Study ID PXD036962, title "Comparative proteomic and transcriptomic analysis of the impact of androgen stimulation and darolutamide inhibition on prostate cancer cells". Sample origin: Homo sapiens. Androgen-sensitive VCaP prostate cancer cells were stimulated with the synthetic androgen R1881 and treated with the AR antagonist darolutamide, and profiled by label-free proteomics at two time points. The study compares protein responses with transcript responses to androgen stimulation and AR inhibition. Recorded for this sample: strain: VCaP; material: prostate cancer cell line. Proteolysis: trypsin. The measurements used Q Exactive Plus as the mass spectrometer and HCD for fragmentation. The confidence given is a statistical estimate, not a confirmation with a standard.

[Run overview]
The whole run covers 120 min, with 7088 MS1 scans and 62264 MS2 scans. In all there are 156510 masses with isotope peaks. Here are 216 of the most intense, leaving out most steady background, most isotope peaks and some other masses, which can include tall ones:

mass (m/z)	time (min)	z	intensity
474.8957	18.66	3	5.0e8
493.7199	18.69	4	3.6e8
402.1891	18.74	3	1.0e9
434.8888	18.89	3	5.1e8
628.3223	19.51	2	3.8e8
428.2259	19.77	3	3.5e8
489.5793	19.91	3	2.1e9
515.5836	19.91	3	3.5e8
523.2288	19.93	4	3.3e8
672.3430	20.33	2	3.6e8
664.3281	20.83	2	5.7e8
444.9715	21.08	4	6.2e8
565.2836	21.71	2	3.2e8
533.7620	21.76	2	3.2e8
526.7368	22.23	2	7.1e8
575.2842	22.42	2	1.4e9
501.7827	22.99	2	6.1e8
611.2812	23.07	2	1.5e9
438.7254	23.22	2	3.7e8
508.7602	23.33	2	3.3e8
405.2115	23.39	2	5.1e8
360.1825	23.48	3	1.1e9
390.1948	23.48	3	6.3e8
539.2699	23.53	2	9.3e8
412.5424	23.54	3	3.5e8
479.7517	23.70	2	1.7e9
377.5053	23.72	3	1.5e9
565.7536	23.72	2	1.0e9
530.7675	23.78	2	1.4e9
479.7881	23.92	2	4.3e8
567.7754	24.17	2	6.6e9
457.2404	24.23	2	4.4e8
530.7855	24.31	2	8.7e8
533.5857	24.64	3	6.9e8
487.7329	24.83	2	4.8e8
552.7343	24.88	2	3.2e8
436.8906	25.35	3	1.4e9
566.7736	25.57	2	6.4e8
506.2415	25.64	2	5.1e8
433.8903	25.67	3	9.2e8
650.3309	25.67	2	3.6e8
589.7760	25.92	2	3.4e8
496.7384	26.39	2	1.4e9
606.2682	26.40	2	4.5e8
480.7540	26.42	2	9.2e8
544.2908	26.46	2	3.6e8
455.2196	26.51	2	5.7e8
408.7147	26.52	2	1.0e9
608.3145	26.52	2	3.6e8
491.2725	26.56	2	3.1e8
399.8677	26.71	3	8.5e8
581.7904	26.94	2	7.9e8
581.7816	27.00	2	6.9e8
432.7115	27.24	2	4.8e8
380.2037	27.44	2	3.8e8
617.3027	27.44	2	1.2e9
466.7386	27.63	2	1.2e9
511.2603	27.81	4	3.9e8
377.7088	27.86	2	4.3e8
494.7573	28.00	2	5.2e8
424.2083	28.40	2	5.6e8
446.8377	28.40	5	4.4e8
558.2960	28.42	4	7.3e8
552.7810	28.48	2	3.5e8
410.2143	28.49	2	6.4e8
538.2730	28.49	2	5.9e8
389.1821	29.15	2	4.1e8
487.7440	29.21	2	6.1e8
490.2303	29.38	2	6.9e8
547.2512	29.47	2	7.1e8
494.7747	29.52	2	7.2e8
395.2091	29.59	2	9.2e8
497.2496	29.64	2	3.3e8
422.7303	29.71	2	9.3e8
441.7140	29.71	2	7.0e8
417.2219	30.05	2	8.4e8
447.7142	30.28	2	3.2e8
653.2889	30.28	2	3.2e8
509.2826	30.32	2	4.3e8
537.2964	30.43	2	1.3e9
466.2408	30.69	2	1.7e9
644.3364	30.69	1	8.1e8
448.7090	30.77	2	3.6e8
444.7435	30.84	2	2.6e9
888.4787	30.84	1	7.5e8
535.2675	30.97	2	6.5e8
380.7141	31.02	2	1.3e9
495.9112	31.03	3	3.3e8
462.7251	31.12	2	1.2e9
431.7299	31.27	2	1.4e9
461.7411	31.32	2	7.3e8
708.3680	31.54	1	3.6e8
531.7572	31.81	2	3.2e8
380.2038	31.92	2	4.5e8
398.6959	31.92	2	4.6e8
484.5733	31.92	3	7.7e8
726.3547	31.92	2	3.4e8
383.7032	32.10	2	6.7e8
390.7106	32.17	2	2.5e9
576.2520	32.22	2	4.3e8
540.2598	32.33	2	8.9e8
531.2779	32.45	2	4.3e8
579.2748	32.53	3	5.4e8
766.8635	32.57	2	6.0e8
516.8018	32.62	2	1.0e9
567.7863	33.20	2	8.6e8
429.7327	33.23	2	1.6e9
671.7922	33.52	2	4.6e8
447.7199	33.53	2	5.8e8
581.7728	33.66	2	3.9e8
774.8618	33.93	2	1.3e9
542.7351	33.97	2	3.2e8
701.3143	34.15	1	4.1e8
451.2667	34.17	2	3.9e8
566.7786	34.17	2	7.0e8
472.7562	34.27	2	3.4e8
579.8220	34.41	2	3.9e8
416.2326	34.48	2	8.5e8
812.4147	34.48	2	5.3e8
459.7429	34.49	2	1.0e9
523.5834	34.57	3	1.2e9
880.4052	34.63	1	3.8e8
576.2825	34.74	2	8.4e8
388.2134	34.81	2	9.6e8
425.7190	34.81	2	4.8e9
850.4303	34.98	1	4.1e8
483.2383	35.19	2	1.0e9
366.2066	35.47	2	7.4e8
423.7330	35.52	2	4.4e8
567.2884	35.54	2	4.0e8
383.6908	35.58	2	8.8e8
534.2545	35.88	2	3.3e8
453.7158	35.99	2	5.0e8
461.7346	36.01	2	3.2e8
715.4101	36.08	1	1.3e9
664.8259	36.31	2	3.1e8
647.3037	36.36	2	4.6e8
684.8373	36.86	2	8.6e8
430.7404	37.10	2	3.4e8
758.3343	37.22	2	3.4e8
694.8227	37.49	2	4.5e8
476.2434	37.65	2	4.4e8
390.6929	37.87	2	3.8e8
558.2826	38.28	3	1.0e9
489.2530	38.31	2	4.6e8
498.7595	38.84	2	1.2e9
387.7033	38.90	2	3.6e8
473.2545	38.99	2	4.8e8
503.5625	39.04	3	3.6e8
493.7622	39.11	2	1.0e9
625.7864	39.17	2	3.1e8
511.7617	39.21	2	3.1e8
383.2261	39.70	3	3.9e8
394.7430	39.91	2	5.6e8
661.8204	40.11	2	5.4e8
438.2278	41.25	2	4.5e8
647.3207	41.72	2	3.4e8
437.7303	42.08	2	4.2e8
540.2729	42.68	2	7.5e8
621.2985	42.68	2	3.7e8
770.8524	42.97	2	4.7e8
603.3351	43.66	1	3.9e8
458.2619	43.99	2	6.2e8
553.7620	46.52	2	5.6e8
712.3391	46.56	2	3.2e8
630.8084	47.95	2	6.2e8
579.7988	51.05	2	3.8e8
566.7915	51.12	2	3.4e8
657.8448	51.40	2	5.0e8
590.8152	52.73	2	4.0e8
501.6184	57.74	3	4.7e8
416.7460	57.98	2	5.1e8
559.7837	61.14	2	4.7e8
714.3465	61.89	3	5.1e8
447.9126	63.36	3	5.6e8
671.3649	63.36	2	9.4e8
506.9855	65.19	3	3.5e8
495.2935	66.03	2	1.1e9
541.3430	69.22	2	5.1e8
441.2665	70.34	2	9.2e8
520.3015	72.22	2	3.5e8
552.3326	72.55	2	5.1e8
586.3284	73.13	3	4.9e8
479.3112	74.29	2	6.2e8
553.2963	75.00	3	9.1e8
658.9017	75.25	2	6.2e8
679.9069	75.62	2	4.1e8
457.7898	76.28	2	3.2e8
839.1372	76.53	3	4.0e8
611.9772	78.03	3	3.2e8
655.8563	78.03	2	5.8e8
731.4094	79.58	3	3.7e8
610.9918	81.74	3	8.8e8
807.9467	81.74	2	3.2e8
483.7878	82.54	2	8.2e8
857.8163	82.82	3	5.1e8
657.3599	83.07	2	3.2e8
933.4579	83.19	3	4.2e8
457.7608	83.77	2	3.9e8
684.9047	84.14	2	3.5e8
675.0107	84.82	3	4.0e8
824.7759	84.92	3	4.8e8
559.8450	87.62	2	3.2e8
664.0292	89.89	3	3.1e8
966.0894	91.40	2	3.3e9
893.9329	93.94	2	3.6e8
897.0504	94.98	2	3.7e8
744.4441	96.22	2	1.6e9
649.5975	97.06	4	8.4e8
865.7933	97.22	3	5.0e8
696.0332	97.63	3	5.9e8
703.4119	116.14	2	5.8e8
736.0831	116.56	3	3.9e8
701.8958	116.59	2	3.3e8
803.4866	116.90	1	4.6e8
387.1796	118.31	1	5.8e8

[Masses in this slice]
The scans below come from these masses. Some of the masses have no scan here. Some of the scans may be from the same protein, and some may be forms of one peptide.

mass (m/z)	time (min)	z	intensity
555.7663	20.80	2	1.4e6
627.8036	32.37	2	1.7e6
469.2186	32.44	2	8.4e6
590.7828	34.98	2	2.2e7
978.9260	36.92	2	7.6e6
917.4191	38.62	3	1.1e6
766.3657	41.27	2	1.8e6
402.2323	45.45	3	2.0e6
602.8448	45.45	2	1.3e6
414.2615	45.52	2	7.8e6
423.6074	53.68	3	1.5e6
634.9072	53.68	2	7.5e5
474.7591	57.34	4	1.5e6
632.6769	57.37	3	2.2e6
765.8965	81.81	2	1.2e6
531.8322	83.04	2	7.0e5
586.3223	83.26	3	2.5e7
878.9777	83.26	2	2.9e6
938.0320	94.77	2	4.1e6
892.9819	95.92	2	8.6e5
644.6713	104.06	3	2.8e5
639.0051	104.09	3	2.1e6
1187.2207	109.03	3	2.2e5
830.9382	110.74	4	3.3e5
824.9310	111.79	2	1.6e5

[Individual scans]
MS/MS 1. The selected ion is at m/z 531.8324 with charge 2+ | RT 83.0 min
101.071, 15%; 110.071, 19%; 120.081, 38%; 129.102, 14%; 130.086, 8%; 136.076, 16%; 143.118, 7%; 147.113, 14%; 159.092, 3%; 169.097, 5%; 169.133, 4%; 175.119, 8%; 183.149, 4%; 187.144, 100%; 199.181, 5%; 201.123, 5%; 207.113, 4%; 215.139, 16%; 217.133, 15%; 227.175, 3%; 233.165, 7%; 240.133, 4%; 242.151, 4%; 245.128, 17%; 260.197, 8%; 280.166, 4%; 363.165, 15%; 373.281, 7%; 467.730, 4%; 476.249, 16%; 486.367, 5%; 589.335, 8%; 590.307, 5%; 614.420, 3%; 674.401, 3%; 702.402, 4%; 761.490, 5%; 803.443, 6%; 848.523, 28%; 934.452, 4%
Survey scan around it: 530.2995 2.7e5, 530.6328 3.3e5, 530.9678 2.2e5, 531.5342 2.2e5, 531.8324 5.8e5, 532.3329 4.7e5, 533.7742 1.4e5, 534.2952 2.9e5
Peptide call: TLSFQLLLK (confidence 99%)
From: Zinc finger TRAF-type-containing protein 1 (ZFTRAF1, P0DTL6)
Assignments: Q immonium = 101.071; F immonium = 120.081; y1-H2O = 129.102; y1-NH3 = 130.086; y1 = 147.113; a2 = 187.144; internal LL-CO = 199.181; internal LS = 201.123; b2 = 215.139; internal LL = 227.175; internal QL = 242.151; y2 = 260.197; internal SFQ = 363.165; y3 = 373.281; internal LSFQ = 476.249; y4 = 486.367; y5 = 614.420; y6 = 761.490; y7 = 848.523

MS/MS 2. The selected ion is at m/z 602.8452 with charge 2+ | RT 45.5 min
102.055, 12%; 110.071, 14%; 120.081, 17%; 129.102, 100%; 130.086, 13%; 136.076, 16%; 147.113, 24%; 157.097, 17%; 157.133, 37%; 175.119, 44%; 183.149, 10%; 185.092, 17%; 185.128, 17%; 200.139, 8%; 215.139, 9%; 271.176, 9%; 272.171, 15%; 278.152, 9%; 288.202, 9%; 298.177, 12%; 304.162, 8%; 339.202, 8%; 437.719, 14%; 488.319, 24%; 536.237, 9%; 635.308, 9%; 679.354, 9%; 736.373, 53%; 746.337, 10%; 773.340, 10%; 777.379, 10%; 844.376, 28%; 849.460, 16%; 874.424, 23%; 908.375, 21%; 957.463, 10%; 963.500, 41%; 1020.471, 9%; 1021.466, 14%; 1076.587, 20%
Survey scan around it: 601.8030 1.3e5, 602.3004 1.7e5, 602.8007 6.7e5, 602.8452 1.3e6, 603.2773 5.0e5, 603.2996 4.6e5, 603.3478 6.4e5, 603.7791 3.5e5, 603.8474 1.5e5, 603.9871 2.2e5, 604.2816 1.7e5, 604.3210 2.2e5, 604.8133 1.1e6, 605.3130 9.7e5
Peptide call: KLNIGGGGLGYR (confidence 99%)
From: ATP-dependent RNA helicase DDX42 (DDX42, Q86XP3)
Assignments: Y immonium = 136.076; y1 = 175.119; b3-NH3 = 339.202; y7 = 679.354; y8 = 736.373; y9 = 849.460; y10 = 963.500; y11 = 1076.587

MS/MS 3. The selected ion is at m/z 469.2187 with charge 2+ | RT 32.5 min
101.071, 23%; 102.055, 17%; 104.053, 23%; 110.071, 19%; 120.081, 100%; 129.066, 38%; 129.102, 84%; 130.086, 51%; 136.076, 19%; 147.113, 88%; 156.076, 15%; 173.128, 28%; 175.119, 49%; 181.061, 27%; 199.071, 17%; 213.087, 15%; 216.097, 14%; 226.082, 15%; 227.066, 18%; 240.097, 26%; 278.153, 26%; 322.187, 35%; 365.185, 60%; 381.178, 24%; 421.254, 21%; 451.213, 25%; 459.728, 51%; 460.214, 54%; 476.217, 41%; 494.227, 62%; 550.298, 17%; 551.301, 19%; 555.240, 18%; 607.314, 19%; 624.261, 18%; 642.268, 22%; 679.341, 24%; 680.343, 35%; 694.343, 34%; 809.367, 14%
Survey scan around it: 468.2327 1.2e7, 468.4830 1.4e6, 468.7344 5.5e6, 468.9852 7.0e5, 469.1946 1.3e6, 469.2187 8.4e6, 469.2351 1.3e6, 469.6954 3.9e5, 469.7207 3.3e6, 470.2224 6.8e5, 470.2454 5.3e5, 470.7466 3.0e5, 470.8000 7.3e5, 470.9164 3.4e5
Peptide call: QDSLESMK (confidence 99%)
From: Desmoplakin (DSP, P15924)
Assignments: a1 = 101.071; E immonium = 102.055; M immonium = 104.053; y1-H2O = 129.102; y1-NH3 = 130.086; y1 = 147.113; a2 = 216.097; b2-H2O = 226.082; b2-NH3 = 227.066; y2 = 278.153; y3 = 365.185; p-H2O++ = 460.214; y4-H2O = 476.217; y4 = 494.227; b5-H2O = 555.240; y5 = 607.314; b6-H2O = 642.268; y6 = 694.343; y7 = 809.367

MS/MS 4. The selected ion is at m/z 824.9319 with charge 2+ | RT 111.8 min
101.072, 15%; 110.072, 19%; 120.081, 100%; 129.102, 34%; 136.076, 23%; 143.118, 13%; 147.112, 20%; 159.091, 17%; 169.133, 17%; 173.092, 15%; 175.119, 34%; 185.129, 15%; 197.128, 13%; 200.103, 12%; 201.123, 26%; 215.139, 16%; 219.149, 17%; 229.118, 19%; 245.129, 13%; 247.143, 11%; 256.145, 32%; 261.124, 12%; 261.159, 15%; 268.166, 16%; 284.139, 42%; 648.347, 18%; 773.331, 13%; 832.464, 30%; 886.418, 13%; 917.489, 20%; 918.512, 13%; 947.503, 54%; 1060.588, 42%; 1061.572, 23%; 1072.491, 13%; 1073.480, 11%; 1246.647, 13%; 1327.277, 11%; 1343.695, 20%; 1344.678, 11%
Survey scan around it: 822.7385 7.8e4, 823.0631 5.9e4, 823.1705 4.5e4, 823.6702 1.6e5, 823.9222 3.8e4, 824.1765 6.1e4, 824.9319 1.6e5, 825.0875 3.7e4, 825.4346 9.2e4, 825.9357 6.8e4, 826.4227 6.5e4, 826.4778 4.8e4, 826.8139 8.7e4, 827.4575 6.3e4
Peptide call: TGFPWIDAIMTQLR (confidence 99%)
From: Cryptochrome-2 (CRY2, Q49AN0) (or a close relative)
Assignments: Q immonium = 101.072; F immonium = 120.081; W immonium = 159.091; y1 = 175.119; y5 = 648.347; y7 = 832.464; y8 = 947.503; y9 = 1060.588; y10 = 1246.647; y11 = 1343.695

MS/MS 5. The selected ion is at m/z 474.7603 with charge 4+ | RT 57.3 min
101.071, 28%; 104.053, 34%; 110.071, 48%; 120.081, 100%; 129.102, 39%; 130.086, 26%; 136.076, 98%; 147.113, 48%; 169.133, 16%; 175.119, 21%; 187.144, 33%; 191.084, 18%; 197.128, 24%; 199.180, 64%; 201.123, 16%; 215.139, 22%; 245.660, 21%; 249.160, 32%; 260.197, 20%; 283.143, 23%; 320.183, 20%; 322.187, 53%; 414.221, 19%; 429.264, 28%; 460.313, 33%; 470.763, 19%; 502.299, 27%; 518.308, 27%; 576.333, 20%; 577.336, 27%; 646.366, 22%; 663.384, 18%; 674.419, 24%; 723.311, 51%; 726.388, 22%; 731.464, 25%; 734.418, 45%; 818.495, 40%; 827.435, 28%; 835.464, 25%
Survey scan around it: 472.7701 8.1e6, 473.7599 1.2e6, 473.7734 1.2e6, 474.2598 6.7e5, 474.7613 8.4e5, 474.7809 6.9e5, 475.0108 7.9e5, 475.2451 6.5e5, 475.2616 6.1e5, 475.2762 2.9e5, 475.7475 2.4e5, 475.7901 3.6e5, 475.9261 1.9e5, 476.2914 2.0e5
Peptide call: ALHPVQFYLTSHGGQLK (confidence 99%)
From: tRNA methyltransferase 10 homolog A (TRMT10A, Q8TBZ6)
Assignments: Q immonium = 101.071; H immonium = 110.071; F immonium = 120.081; y1-H2O = 129.102; y1-NH3 = 130.086; Y immonium = 136.076; y1 = 147.113; internal PV-CO = 169.133; internal LT-CO = 187.144; internal PV = 197.128; internal LT = 215.139; y2 = 260.197; y6++ = 320.183; b3 = 322.187; y8++ = 414.221; y9++ = 470.763; y5 = 502.299; b5 = 518.308; b6 = 646.366; y7 = 726.388; y8 = 827.435

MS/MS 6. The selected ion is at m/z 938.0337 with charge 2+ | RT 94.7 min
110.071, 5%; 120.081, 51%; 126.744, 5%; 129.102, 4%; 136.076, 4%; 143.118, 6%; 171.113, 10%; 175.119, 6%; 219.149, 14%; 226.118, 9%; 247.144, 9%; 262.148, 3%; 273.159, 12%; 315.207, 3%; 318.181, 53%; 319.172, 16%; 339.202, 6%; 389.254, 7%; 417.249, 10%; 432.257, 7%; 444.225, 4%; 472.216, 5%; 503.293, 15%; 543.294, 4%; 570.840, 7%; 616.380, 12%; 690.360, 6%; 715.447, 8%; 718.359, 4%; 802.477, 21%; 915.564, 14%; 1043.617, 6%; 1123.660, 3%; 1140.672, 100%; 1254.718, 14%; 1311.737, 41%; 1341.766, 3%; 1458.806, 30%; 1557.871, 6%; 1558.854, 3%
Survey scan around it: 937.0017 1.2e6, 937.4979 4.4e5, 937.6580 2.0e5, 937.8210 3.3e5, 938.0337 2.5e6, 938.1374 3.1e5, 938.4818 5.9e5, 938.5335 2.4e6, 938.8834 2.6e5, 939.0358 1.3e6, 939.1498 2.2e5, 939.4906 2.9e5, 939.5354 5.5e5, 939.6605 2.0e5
Peptide call: GIFVFGNPQLSVIALGSR (confidence 99%)
From: Sphingosine-1-phosphate lyase 1 (SGPL1, O95470)
Assignments: F immonium = 120.081; a2 = 143.118; b2 = 171.113; y1 = 175.119; internal FV-CO = 219.149; internal PQ = 226.118; internal FV = 247.144; y2 = 262.148; b3 = 318.181; y3 = 319.172; internal PQL = 339.202; a4 = 389.254; b4 = 417.249; y4 = 432.257; y5 = 503.293; y11++ = 570.840; y6 = 616.380; y7 = 715.447; b7-NH3 = 718.359; y8 = 802.477; y9 = 915.564; y10 = 1043.617; y11 = 1140.672; y12 = 1254.718; y13 = 1311.737; y14 = 1458.806; y15 = 1557.871

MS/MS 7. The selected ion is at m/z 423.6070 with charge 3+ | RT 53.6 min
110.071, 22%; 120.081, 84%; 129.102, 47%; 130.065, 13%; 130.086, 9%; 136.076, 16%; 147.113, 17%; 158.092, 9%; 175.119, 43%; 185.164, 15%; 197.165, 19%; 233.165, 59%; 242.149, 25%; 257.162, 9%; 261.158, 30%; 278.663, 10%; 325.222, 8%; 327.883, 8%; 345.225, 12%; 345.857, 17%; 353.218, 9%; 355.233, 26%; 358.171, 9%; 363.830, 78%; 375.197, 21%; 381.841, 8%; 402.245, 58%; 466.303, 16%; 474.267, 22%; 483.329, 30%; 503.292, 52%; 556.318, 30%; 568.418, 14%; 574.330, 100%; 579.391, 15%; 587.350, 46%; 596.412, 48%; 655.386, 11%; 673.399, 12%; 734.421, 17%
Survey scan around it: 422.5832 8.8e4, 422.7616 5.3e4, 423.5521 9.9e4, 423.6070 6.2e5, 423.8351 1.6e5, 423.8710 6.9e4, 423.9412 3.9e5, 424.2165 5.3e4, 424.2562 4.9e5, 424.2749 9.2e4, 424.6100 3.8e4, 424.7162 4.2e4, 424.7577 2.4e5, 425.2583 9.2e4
Peptide call: KILQLVATGAVR (confidence 99%)
From: Glutamine--tRNA ligase (QARS1, P47897)
Assignments: y1-NH3 = 158.092; y1 = 175.119; b4-H2O++ = 233.165; internal LQ = 242.149; y2-NH3 = 257.162; y6-H2O++ = 278.663; y3 = 345.225; internal ILQ = 355.233; y4 = 402.245; b4-NH3 = 466.303; b4 = 483.329; y5 = 503.292; y6-H2O = 556.318; a5 = 568.418; y6 = 574.330; b5-NH3 = 579.391; b5 = 596.412; y7-H2O = 655.386; y7 = 673.399
Further peaks fit a co-eluting peptide: LFLVNNK/2 at m/z 424.26, with y1 = 147.113; b2 = 261.158; y3 = 375.197; y4 = 474.267; b5 = 587.350; y6 = 734.421

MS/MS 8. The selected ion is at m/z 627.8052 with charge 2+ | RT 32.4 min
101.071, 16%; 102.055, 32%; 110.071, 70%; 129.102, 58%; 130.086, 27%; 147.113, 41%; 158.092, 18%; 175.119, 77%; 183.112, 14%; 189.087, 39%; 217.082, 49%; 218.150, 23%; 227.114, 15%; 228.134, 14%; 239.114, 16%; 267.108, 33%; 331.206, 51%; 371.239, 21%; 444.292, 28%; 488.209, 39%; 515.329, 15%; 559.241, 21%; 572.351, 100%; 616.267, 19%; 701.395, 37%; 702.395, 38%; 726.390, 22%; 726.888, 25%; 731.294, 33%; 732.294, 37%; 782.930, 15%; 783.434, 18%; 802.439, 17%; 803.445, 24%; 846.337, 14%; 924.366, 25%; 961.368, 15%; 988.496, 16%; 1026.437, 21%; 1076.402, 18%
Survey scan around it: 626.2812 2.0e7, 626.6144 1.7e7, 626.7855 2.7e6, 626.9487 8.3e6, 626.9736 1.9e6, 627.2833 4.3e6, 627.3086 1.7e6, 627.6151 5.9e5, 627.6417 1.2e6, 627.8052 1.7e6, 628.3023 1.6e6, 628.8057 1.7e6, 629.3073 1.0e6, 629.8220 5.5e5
Peptide call: HEEGLNEDLAK (confidence 99%)
From: SNF-related serine/threonine-protein kinase (SNRK, Q9NRH2)
Assignments: E immonium = 102.055; H immonium = 110.071; y1-H2O = 129.102; y1-NH3 = 130.086; y1 = 147.113; y2 = 218.150; a2 = 239.114; b2 = 267.108; b8 = 924.366; y9 = 988.496
Further peaks fit a co-eluting peptide: SREDAGDNDDTEGAIGVR/3 at m/z 626.28, with y1 = 175.119; y3 = 331.206; y4 = 444.292; b4 = 488.209; y5 = 515.329; y6 = 572.351; b6 = 616.267; y7 = 701.395; b7 = 731.294; y8 = 802.439

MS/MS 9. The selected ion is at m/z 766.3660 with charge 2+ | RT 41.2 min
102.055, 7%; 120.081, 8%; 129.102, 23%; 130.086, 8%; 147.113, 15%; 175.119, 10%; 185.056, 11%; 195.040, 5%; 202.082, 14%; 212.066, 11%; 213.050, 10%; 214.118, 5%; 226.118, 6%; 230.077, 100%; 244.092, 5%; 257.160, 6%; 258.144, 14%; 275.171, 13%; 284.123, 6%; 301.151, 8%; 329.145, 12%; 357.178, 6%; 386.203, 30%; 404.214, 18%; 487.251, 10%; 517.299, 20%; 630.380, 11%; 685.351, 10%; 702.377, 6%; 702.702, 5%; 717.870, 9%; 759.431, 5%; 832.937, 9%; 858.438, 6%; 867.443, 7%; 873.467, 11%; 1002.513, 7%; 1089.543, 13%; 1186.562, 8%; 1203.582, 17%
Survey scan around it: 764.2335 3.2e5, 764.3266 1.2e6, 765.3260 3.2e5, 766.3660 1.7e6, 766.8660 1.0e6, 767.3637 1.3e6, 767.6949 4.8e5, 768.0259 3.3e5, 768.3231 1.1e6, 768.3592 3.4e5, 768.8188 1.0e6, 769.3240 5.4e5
Peptide call: DNVNSENELIEQK (confidence 99%)
From: Ubiquitin carboxyl-terminal hydrolase 9Y (USP9Y, O00507)
Assignments: E immonium = 102.055; y1-H2O = 129.102; y1-NH3 = 130.086; y1 = 147.113; a2 = 202.082; b2-H2O = 212.066; b2-NH3 = 213.050; internal NV = 214.118; b2 = 230.077; internal EN = 244.092; y2-H2O = 257.160; y2-NH3 = 258.144; y2 = 275.171; a3 = 301.151; b3 = 329.145; internal NEL = 357.178; y3-H2O = 386.203; y3 = 404.214; y4 = 517.299; y5 = 630.380; y6 = 759.431; y7 = 873.467; y8 = 1002.513; y9 = 1089.543; y10-NH3 = 1186.562; y10 = 1203.582

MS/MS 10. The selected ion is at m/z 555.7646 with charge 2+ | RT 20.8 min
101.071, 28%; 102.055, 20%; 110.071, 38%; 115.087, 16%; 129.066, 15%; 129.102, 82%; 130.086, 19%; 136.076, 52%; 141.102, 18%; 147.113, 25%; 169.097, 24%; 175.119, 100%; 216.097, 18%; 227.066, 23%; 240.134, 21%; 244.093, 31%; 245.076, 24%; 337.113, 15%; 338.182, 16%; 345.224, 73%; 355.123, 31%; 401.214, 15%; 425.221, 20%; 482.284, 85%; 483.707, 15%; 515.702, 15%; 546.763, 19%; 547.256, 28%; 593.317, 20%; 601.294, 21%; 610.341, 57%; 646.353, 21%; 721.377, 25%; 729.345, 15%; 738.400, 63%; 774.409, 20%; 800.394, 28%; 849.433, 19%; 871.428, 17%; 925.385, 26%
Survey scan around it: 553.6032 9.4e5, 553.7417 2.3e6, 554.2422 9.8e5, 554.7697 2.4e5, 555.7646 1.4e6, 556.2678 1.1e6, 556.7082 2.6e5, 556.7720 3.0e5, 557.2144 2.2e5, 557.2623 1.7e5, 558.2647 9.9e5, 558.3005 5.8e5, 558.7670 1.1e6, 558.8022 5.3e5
Peptide call: [+27.9949]-ESQQQHGLR (confidence 80%); or ES[+27.9949]QQQHGLR (confidence 10%)
Localization is not certain.
From: Signal recognition particle subunit SRP68 (SRP68, Q9UHB9)
Assignments (top candidate): Q immonium = 101.071; E immonium = 102.055; H immonium = 110.071; y1 = 175.119; internal SQ = 216.097; b2-H2O = 227.066; b2 = 245.076; y3 = 345.224; b3-H2O = 355.123; y7-NH3++ = 425.221; y4 = 482.284; p-H2O++ = 546.763; p-NH3++ = 547.256; y5-NH3 = 593.317; y5 = 610.341; y6-NH3 = 721.377; y6 = 738.400; y7-NH3 = 849.433

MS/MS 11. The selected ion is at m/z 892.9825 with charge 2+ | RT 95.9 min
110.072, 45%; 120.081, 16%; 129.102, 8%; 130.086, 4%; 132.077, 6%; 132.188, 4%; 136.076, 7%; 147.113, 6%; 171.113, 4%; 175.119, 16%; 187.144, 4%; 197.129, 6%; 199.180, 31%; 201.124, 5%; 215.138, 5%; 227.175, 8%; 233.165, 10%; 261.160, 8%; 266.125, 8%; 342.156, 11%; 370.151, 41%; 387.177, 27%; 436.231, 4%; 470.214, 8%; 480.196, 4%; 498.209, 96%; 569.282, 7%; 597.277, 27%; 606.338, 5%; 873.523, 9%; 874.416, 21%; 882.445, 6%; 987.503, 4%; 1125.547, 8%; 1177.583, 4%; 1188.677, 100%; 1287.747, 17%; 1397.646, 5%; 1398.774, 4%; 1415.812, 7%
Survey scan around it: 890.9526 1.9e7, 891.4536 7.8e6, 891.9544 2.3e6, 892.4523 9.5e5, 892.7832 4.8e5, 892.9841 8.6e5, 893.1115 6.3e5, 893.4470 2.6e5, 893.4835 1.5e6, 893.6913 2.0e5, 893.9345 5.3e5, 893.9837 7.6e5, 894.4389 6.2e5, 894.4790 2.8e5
Peptide call: [+27.9949]-GFHQVPFAPIVFIER (confidence 35%)
From: Glutamine--tRNA ligase (QARS1, P47897), if the peptide is right
Assignments: H immonium = 110.072; F immonium = 120.081; y1 = 175.119; internal VP = 197.129; internal FI-CO = 233.165; internal FI = 261.160; internal HQ = 266.125; a3 = 342.156; b3 = 370.151; a4 = 470.214; b4-H2O = 480.196; b4 = 498.209; a5 = 569.282; b5 = 597.277; y7 = 873.523; y10 = 1188.677; y11 = 1287.747; y12-NH3 = 1398.774; y12 = 1415.812

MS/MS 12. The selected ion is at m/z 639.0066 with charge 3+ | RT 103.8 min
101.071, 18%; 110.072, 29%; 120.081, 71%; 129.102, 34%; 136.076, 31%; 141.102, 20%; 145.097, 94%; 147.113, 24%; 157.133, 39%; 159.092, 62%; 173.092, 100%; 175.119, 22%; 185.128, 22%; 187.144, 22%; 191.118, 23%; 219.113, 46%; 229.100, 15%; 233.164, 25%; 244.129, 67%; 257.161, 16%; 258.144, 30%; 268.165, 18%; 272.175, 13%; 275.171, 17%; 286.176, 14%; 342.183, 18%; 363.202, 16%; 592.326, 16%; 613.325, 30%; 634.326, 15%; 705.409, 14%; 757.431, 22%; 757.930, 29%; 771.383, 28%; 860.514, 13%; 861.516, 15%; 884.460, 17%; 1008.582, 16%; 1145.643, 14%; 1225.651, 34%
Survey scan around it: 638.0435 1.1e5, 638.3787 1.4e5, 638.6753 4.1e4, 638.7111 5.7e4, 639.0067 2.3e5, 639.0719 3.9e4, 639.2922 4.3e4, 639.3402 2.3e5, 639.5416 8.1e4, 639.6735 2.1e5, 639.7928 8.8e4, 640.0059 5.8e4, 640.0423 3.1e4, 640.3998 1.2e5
Peptide call: TAAFIWPMLIHIMDQK (confidence 99%)
From: ATP-dependent RNA helicase DDX42 (DDX42, Q86XP3)
Assignments: Q immonium = 101.071; H immonium = 110.072; F immonium = 120.081; y1-H2O = 129.102; a2 = 145.097; y1 = 147.113; W immonium = 159.092; b2 = 173.092; internal AF-CO = 191.118; internal AF = 219.113; internal PM = 229.100; b3 = 244.129; y2-H2O = 257.161; y2-NH3 = 258.144; y2 = 275.171; internal PML = 342.183; internal PMLIH = 592.326; y10++ = 613.325; y5 = 634.326; internal PMLIHI = 705.409; y6 = 771.383; y7 = 884.460; y10 = 1225.651

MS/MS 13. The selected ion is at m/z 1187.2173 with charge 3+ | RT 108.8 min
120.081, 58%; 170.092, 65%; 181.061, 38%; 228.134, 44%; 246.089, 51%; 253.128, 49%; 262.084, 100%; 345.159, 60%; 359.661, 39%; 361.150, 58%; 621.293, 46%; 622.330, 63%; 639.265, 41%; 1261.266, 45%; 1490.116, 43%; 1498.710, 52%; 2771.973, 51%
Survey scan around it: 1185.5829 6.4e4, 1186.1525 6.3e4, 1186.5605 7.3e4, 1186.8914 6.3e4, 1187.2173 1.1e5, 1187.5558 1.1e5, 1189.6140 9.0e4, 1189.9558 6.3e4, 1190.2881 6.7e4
Peptide call: NM[+15.9949]VAELSSVFLDSLYSTDTVTQGSQMN[+0.9840]GSPKPH as its M+2 isotope (confidence 45%); or NM[+15.9949]VAELSSVFLDSLYSTDTVTQGSQMNGSPKPH as its M+3 isotope (confidence 10%)
The extra dalton could be deamidation or an isotope peak.
From: Sphingosine-1-phosphate lyase 1 (SGPL1, O95470), if the peptide is right
Assignments (top candidate): F immonium = 120.081; y2 = 253.128; b2 = 262.084; b3 = 361.150; y6 = 622.330

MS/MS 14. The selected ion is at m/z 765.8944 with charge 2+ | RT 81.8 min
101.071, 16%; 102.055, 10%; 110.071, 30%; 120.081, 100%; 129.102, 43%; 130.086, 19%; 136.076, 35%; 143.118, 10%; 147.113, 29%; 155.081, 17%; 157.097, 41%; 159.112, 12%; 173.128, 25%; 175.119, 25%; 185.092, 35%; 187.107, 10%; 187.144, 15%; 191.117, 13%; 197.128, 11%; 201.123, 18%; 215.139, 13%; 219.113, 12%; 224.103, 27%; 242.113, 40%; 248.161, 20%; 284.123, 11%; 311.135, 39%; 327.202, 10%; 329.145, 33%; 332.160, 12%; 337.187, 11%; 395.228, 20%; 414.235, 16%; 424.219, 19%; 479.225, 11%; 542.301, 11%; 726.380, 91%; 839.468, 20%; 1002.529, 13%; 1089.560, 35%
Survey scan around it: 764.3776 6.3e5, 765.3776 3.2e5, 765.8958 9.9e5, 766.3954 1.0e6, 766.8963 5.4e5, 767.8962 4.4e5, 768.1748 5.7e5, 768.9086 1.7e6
Peptide call: SPGSISYLPSFFTK (confidence 99%)
From: Nuclear receptor corepressor 1 (NCOR1, O75376)
Assignments: F immonium = 120.081; y1-H2O = 129.102; y1-NH3 = 130.086; Y immonium = 136.076; y1 = 147.113; internal PG = 155.081; a2 = 157.097; internal SI-CO = 173.128; b2 = 185.092; internal SI = 201.123; b3-H2O = 224.103; b3 = 242.113; y2 = 248.161; b4-H2O = 311.135; b4 = 329.145; internal PSF = 332.160; y3 = 395.228; b5-H2O = 424.219; internal PSFF = 479.225; y4 = 542.301; y6 = 726.380; y7 = 839.468; y8 = 1002.529; y9 = 1089.560

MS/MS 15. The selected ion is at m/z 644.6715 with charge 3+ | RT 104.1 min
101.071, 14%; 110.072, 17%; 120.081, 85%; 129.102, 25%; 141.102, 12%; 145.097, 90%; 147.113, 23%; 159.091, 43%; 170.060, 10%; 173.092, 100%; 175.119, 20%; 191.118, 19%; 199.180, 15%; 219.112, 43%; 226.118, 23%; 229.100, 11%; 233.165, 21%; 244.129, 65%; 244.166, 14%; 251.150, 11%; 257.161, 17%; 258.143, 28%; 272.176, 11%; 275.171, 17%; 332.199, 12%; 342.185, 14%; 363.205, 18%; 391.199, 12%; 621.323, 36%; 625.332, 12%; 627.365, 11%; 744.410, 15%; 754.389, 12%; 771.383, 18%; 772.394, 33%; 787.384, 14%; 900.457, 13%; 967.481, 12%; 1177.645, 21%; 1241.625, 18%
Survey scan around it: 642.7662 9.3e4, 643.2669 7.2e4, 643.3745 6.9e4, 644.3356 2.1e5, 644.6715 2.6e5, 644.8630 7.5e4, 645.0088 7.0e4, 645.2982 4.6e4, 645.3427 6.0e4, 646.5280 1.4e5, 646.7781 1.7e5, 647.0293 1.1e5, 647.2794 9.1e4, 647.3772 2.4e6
Peptide call: TAAFIWPMLIHIM[+15.9949]DQK as its M+1 isotope (confidence 90%); or TAAFIWPM[+15.9949]LIHIMDQK as its M+1 isotope (confidence 10%)
Localization is not certain.
From: ATP-dependent RNA helicase DDX42 (DDX42, Q86XP3)
Assignments (top candidate): Q immonium = 101.071; H immonium = 110.072; F immonium = 120.081; y1-H2O = 129.102; a2 = 145.097; y1 = 147.113; W immonium = 159.091; b2 = 173.092; internal AF-CO = 191.118; internal AF = 219.112; b3-H2O = 226.118; internal PM = 229.100; b3 = 244.129; internal IH = 251.150; y2-H2O = 257.161; y2-NH3 = 258.143; y2 = 275.171; internal AFI = 332.199; internal PML = 342.185; a4 = 363.205; b4 = 391.199; y10++ = 621.323; y6 = 787.384; y7 = 900.457; y10-CH4SO = 1177.645; y10 = 1241.625

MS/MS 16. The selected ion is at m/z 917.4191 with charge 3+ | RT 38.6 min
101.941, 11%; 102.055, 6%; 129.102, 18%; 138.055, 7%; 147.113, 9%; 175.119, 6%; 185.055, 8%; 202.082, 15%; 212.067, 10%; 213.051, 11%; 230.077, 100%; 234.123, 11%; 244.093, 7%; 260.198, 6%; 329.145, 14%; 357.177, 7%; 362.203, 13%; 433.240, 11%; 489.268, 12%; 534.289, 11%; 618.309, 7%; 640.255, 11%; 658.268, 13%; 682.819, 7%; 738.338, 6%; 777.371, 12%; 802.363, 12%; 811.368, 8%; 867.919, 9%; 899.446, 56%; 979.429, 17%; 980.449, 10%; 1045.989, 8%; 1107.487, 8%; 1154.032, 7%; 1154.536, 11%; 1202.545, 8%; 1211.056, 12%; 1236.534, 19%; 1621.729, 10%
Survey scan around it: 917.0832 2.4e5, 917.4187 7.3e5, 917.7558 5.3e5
Peptide call: DNVNSENELIEQKEQSDNETAGGTK as its M+1 isotope (confidence 99%)
From: Ubiquitin carboxyl-terminal hydrolase 9Y (USP9Y, O00507)
Assignments: E immonium = 102.055; y1-H2O = 129.102; y1 = 147.113; a2 = 202.082; b2-H2O = 212.067; b2-NH3 = 213.051; b2 = 230.077; internal EN = 244.093; b3 = 329.145; internal NEL = 357.177; y4 = 362.203; y5 = 433.240; y6 = 534.289; y13++ = 682.819; y14-NH3++ = 738.338; y8 = 777.371; y15-H2O++ = 802.363; y15++ = 811.368; y10 = 979.429; y19++ = 1045.989; y11 = 1107.487; y21++ = 1154.032; y21++ isotope = 1154.536; y22-NH3++ = 1202.545; y22++ = 1211.056; y12 = 1236.534; y15 = 1621.729

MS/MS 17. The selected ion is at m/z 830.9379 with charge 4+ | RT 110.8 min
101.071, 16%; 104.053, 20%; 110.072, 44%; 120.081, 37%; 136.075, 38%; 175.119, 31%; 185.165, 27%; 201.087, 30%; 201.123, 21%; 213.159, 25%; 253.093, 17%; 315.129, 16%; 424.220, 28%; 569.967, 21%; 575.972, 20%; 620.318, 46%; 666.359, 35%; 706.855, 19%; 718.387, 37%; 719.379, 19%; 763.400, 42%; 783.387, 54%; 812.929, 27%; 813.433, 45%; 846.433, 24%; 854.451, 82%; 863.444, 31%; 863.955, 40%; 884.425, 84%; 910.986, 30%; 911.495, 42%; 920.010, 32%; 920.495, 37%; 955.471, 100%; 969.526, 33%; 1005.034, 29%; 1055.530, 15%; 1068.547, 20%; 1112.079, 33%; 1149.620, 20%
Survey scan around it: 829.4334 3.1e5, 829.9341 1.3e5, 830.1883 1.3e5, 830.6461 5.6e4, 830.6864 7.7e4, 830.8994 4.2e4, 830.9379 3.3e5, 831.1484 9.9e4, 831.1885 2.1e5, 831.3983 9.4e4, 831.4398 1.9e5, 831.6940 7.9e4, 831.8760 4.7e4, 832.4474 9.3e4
Peptide call: HDLINQLQQNHALVTLVAENLATYMNSIR as its M+1 isotope (confidence 95%)
From: Ubiquitin carboxyl-terminal hydrolase 9Y (USP9Y, O00507)
Assignments: Q immonium = 101.071; M immonium = 104.053; H immonium = 110.072; Y immonium = 136.075; y1 = 175.119; internal LV-CO = 185.165; internal AE = 201.087; internal VT = 201.123; internal LV = 213.159; b2 = 253.093; internal AEN = 315.129; b15+++ = 575.972; y5 = 620.318; b12++ = 706.855; b13++ = 763.400; y6 = 783.387; b14++ = 812.929; b14++ isotope = 813.433; b15-H2O++ = 854.451; b15++ = 863.444; y7 = 884.425; b16-H2O++ = 910.986; b16-NH3++ = 911.495; b16++ = 920.010; y8 = 955.471; b17++ = 969.526; b18++ = 1005.034; y9 = 1068.547

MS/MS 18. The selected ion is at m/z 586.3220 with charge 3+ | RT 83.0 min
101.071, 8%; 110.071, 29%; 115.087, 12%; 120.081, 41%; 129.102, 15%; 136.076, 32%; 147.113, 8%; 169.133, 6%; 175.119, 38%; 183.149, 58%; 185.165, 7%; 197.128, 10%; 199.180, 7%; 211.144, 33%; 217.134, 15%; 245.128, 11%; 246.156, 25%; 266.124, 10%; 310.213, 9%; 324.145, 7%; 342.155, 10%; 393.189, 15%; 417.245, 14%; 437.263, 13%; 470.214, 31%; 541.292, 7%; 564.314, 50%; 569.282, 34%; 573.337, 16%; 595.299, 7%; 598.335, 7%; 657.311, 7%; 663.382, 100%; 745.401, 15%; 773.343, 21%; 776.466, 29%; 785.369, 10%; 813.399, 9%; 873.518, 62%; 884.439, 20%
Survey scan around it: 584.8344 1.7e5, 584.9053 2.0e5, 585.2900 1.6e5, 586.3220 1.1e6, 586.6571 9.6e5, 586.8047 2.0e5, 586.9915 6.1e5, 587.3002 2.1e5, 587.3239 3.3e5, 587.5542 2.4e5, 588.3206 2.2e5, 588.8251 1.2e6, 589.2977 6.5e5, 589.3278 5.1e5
Peptide call: GFHQVPFAPIVFIER (confidence 99%)
From: Glutamine--tRNA ligase (QARS1, P47897)
Assignments: Q immonium = 101.071; H immonium = 110.071; F immonium = 120.081; internal VP-CO = 169.133; y1 = 175.119; internal PI-CO = 183.149; internal VP = 197.128; internal PI = 211.144; internal PF-CO = 217.134; internal PF = 245.128; internal HQ = 266.124; internal PIV = 310.213; b3-H2O = 324.145; b3 = 342.155; y3 = 417.245; y7++ = 437.263; b4 = 470.214; y4 = 564.314; b5 = 569.282; y5 = 663.382; y6 = 776.466; b7 = 813.399; y7 = 873.518; b8 = 884.439

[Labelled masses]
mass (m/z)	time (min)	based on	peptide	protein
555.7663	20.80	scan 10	[+27.9949]-ESQQQHGLR (site uncertain)	SRP68
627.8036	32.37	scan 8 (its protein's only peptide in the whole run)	HEEGLNEDLAK	SNRK (rests on one peptide)
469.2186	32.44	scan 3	QDSLESMK	DSP
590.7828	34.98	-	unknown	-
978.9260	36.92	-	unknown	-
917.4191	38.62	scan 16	DNVNSENELIEQKEQSDNETAGGTK as its M+1 isotope	USP9Y
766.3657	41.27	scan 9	DNVNSENELIEQK	USP9Y
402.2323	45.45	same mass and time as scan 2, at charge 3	KLNIGGGGLGYR	DDX42
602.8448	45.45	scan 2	KLNIGGGGLGYR	DDX42
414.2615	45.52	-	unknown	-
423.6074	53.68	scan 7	KILQLVATGAVR	QARS1
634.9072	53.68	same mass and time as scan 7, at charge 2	KILQLVATGAVR	QARS1
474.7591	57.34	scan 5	ALHPVQFYLTSHGGQLK	TRMT10A
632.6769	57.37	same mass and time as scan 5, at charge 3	ALHPVQFYLTSHGGQLK	TRMT10A
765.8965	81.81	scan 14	SPGSISYLPSFFTK	NCOR1
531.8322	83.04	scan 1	TLSFQLLLK	ZFTRAF1
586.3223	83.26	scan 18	GFHQVPFAPIVFIER	QARS1
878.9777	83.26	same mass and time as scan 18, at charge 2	GFHQVPFAPIVFIER	QARS1
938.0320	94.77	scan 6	GIFVFGNPQLSVIALGSR	SGPL1
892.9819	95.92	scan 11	[+27.9949]-GFHQVPFAPIVFIER (only a guess)	QARS1, if the peptide is right
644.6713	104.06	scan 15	TAAFIWPMLIHIM[+15.9949]DQK as its M+1 isotope (site uncertain)	DDX42
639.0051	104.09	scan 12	TAAFIWPMLIHIMDQK	DDX42
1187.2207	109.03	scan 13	NM[+15.9949]VAELSSVFLDSLYSTDTVTQGSQMN[+0.9840]GSPKPH as its M+2 isotope (only a guess)	SGPL1, if the peptide is right
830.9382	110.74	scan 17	HDLINQLQQNHALVTLVAENLATYMNSIR as its M+1 isotope	USP9Y
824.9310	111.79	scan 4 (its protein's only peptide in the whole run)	TGFPWIDAIMTQLR	CRY2 (or a close relative) (rests on one peptide)

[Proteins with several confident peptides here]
- Scans 2, 12 and 15: 2 peptides of ATP-dependent RNA helicase DDX42 (DDX42, Q86XP3). These scans cover residues 304-319 and 650-661 of its 938 residues.
- Scans 7 and 18: 2 peptides of Glutamine--tRNA ligase (QARS1, P47897). These scans cover residues 498-509 and 602-616 of its 775 residues. Scan 11 may belong here too.
- Scans 9, 16 and 17: 3 peptides of Ubiquitin carboxyl-terminal hydrolase 9Y (USP9Y, O00507). These scans cover residues 601-629 and 1840-1864 of its 2555 residues.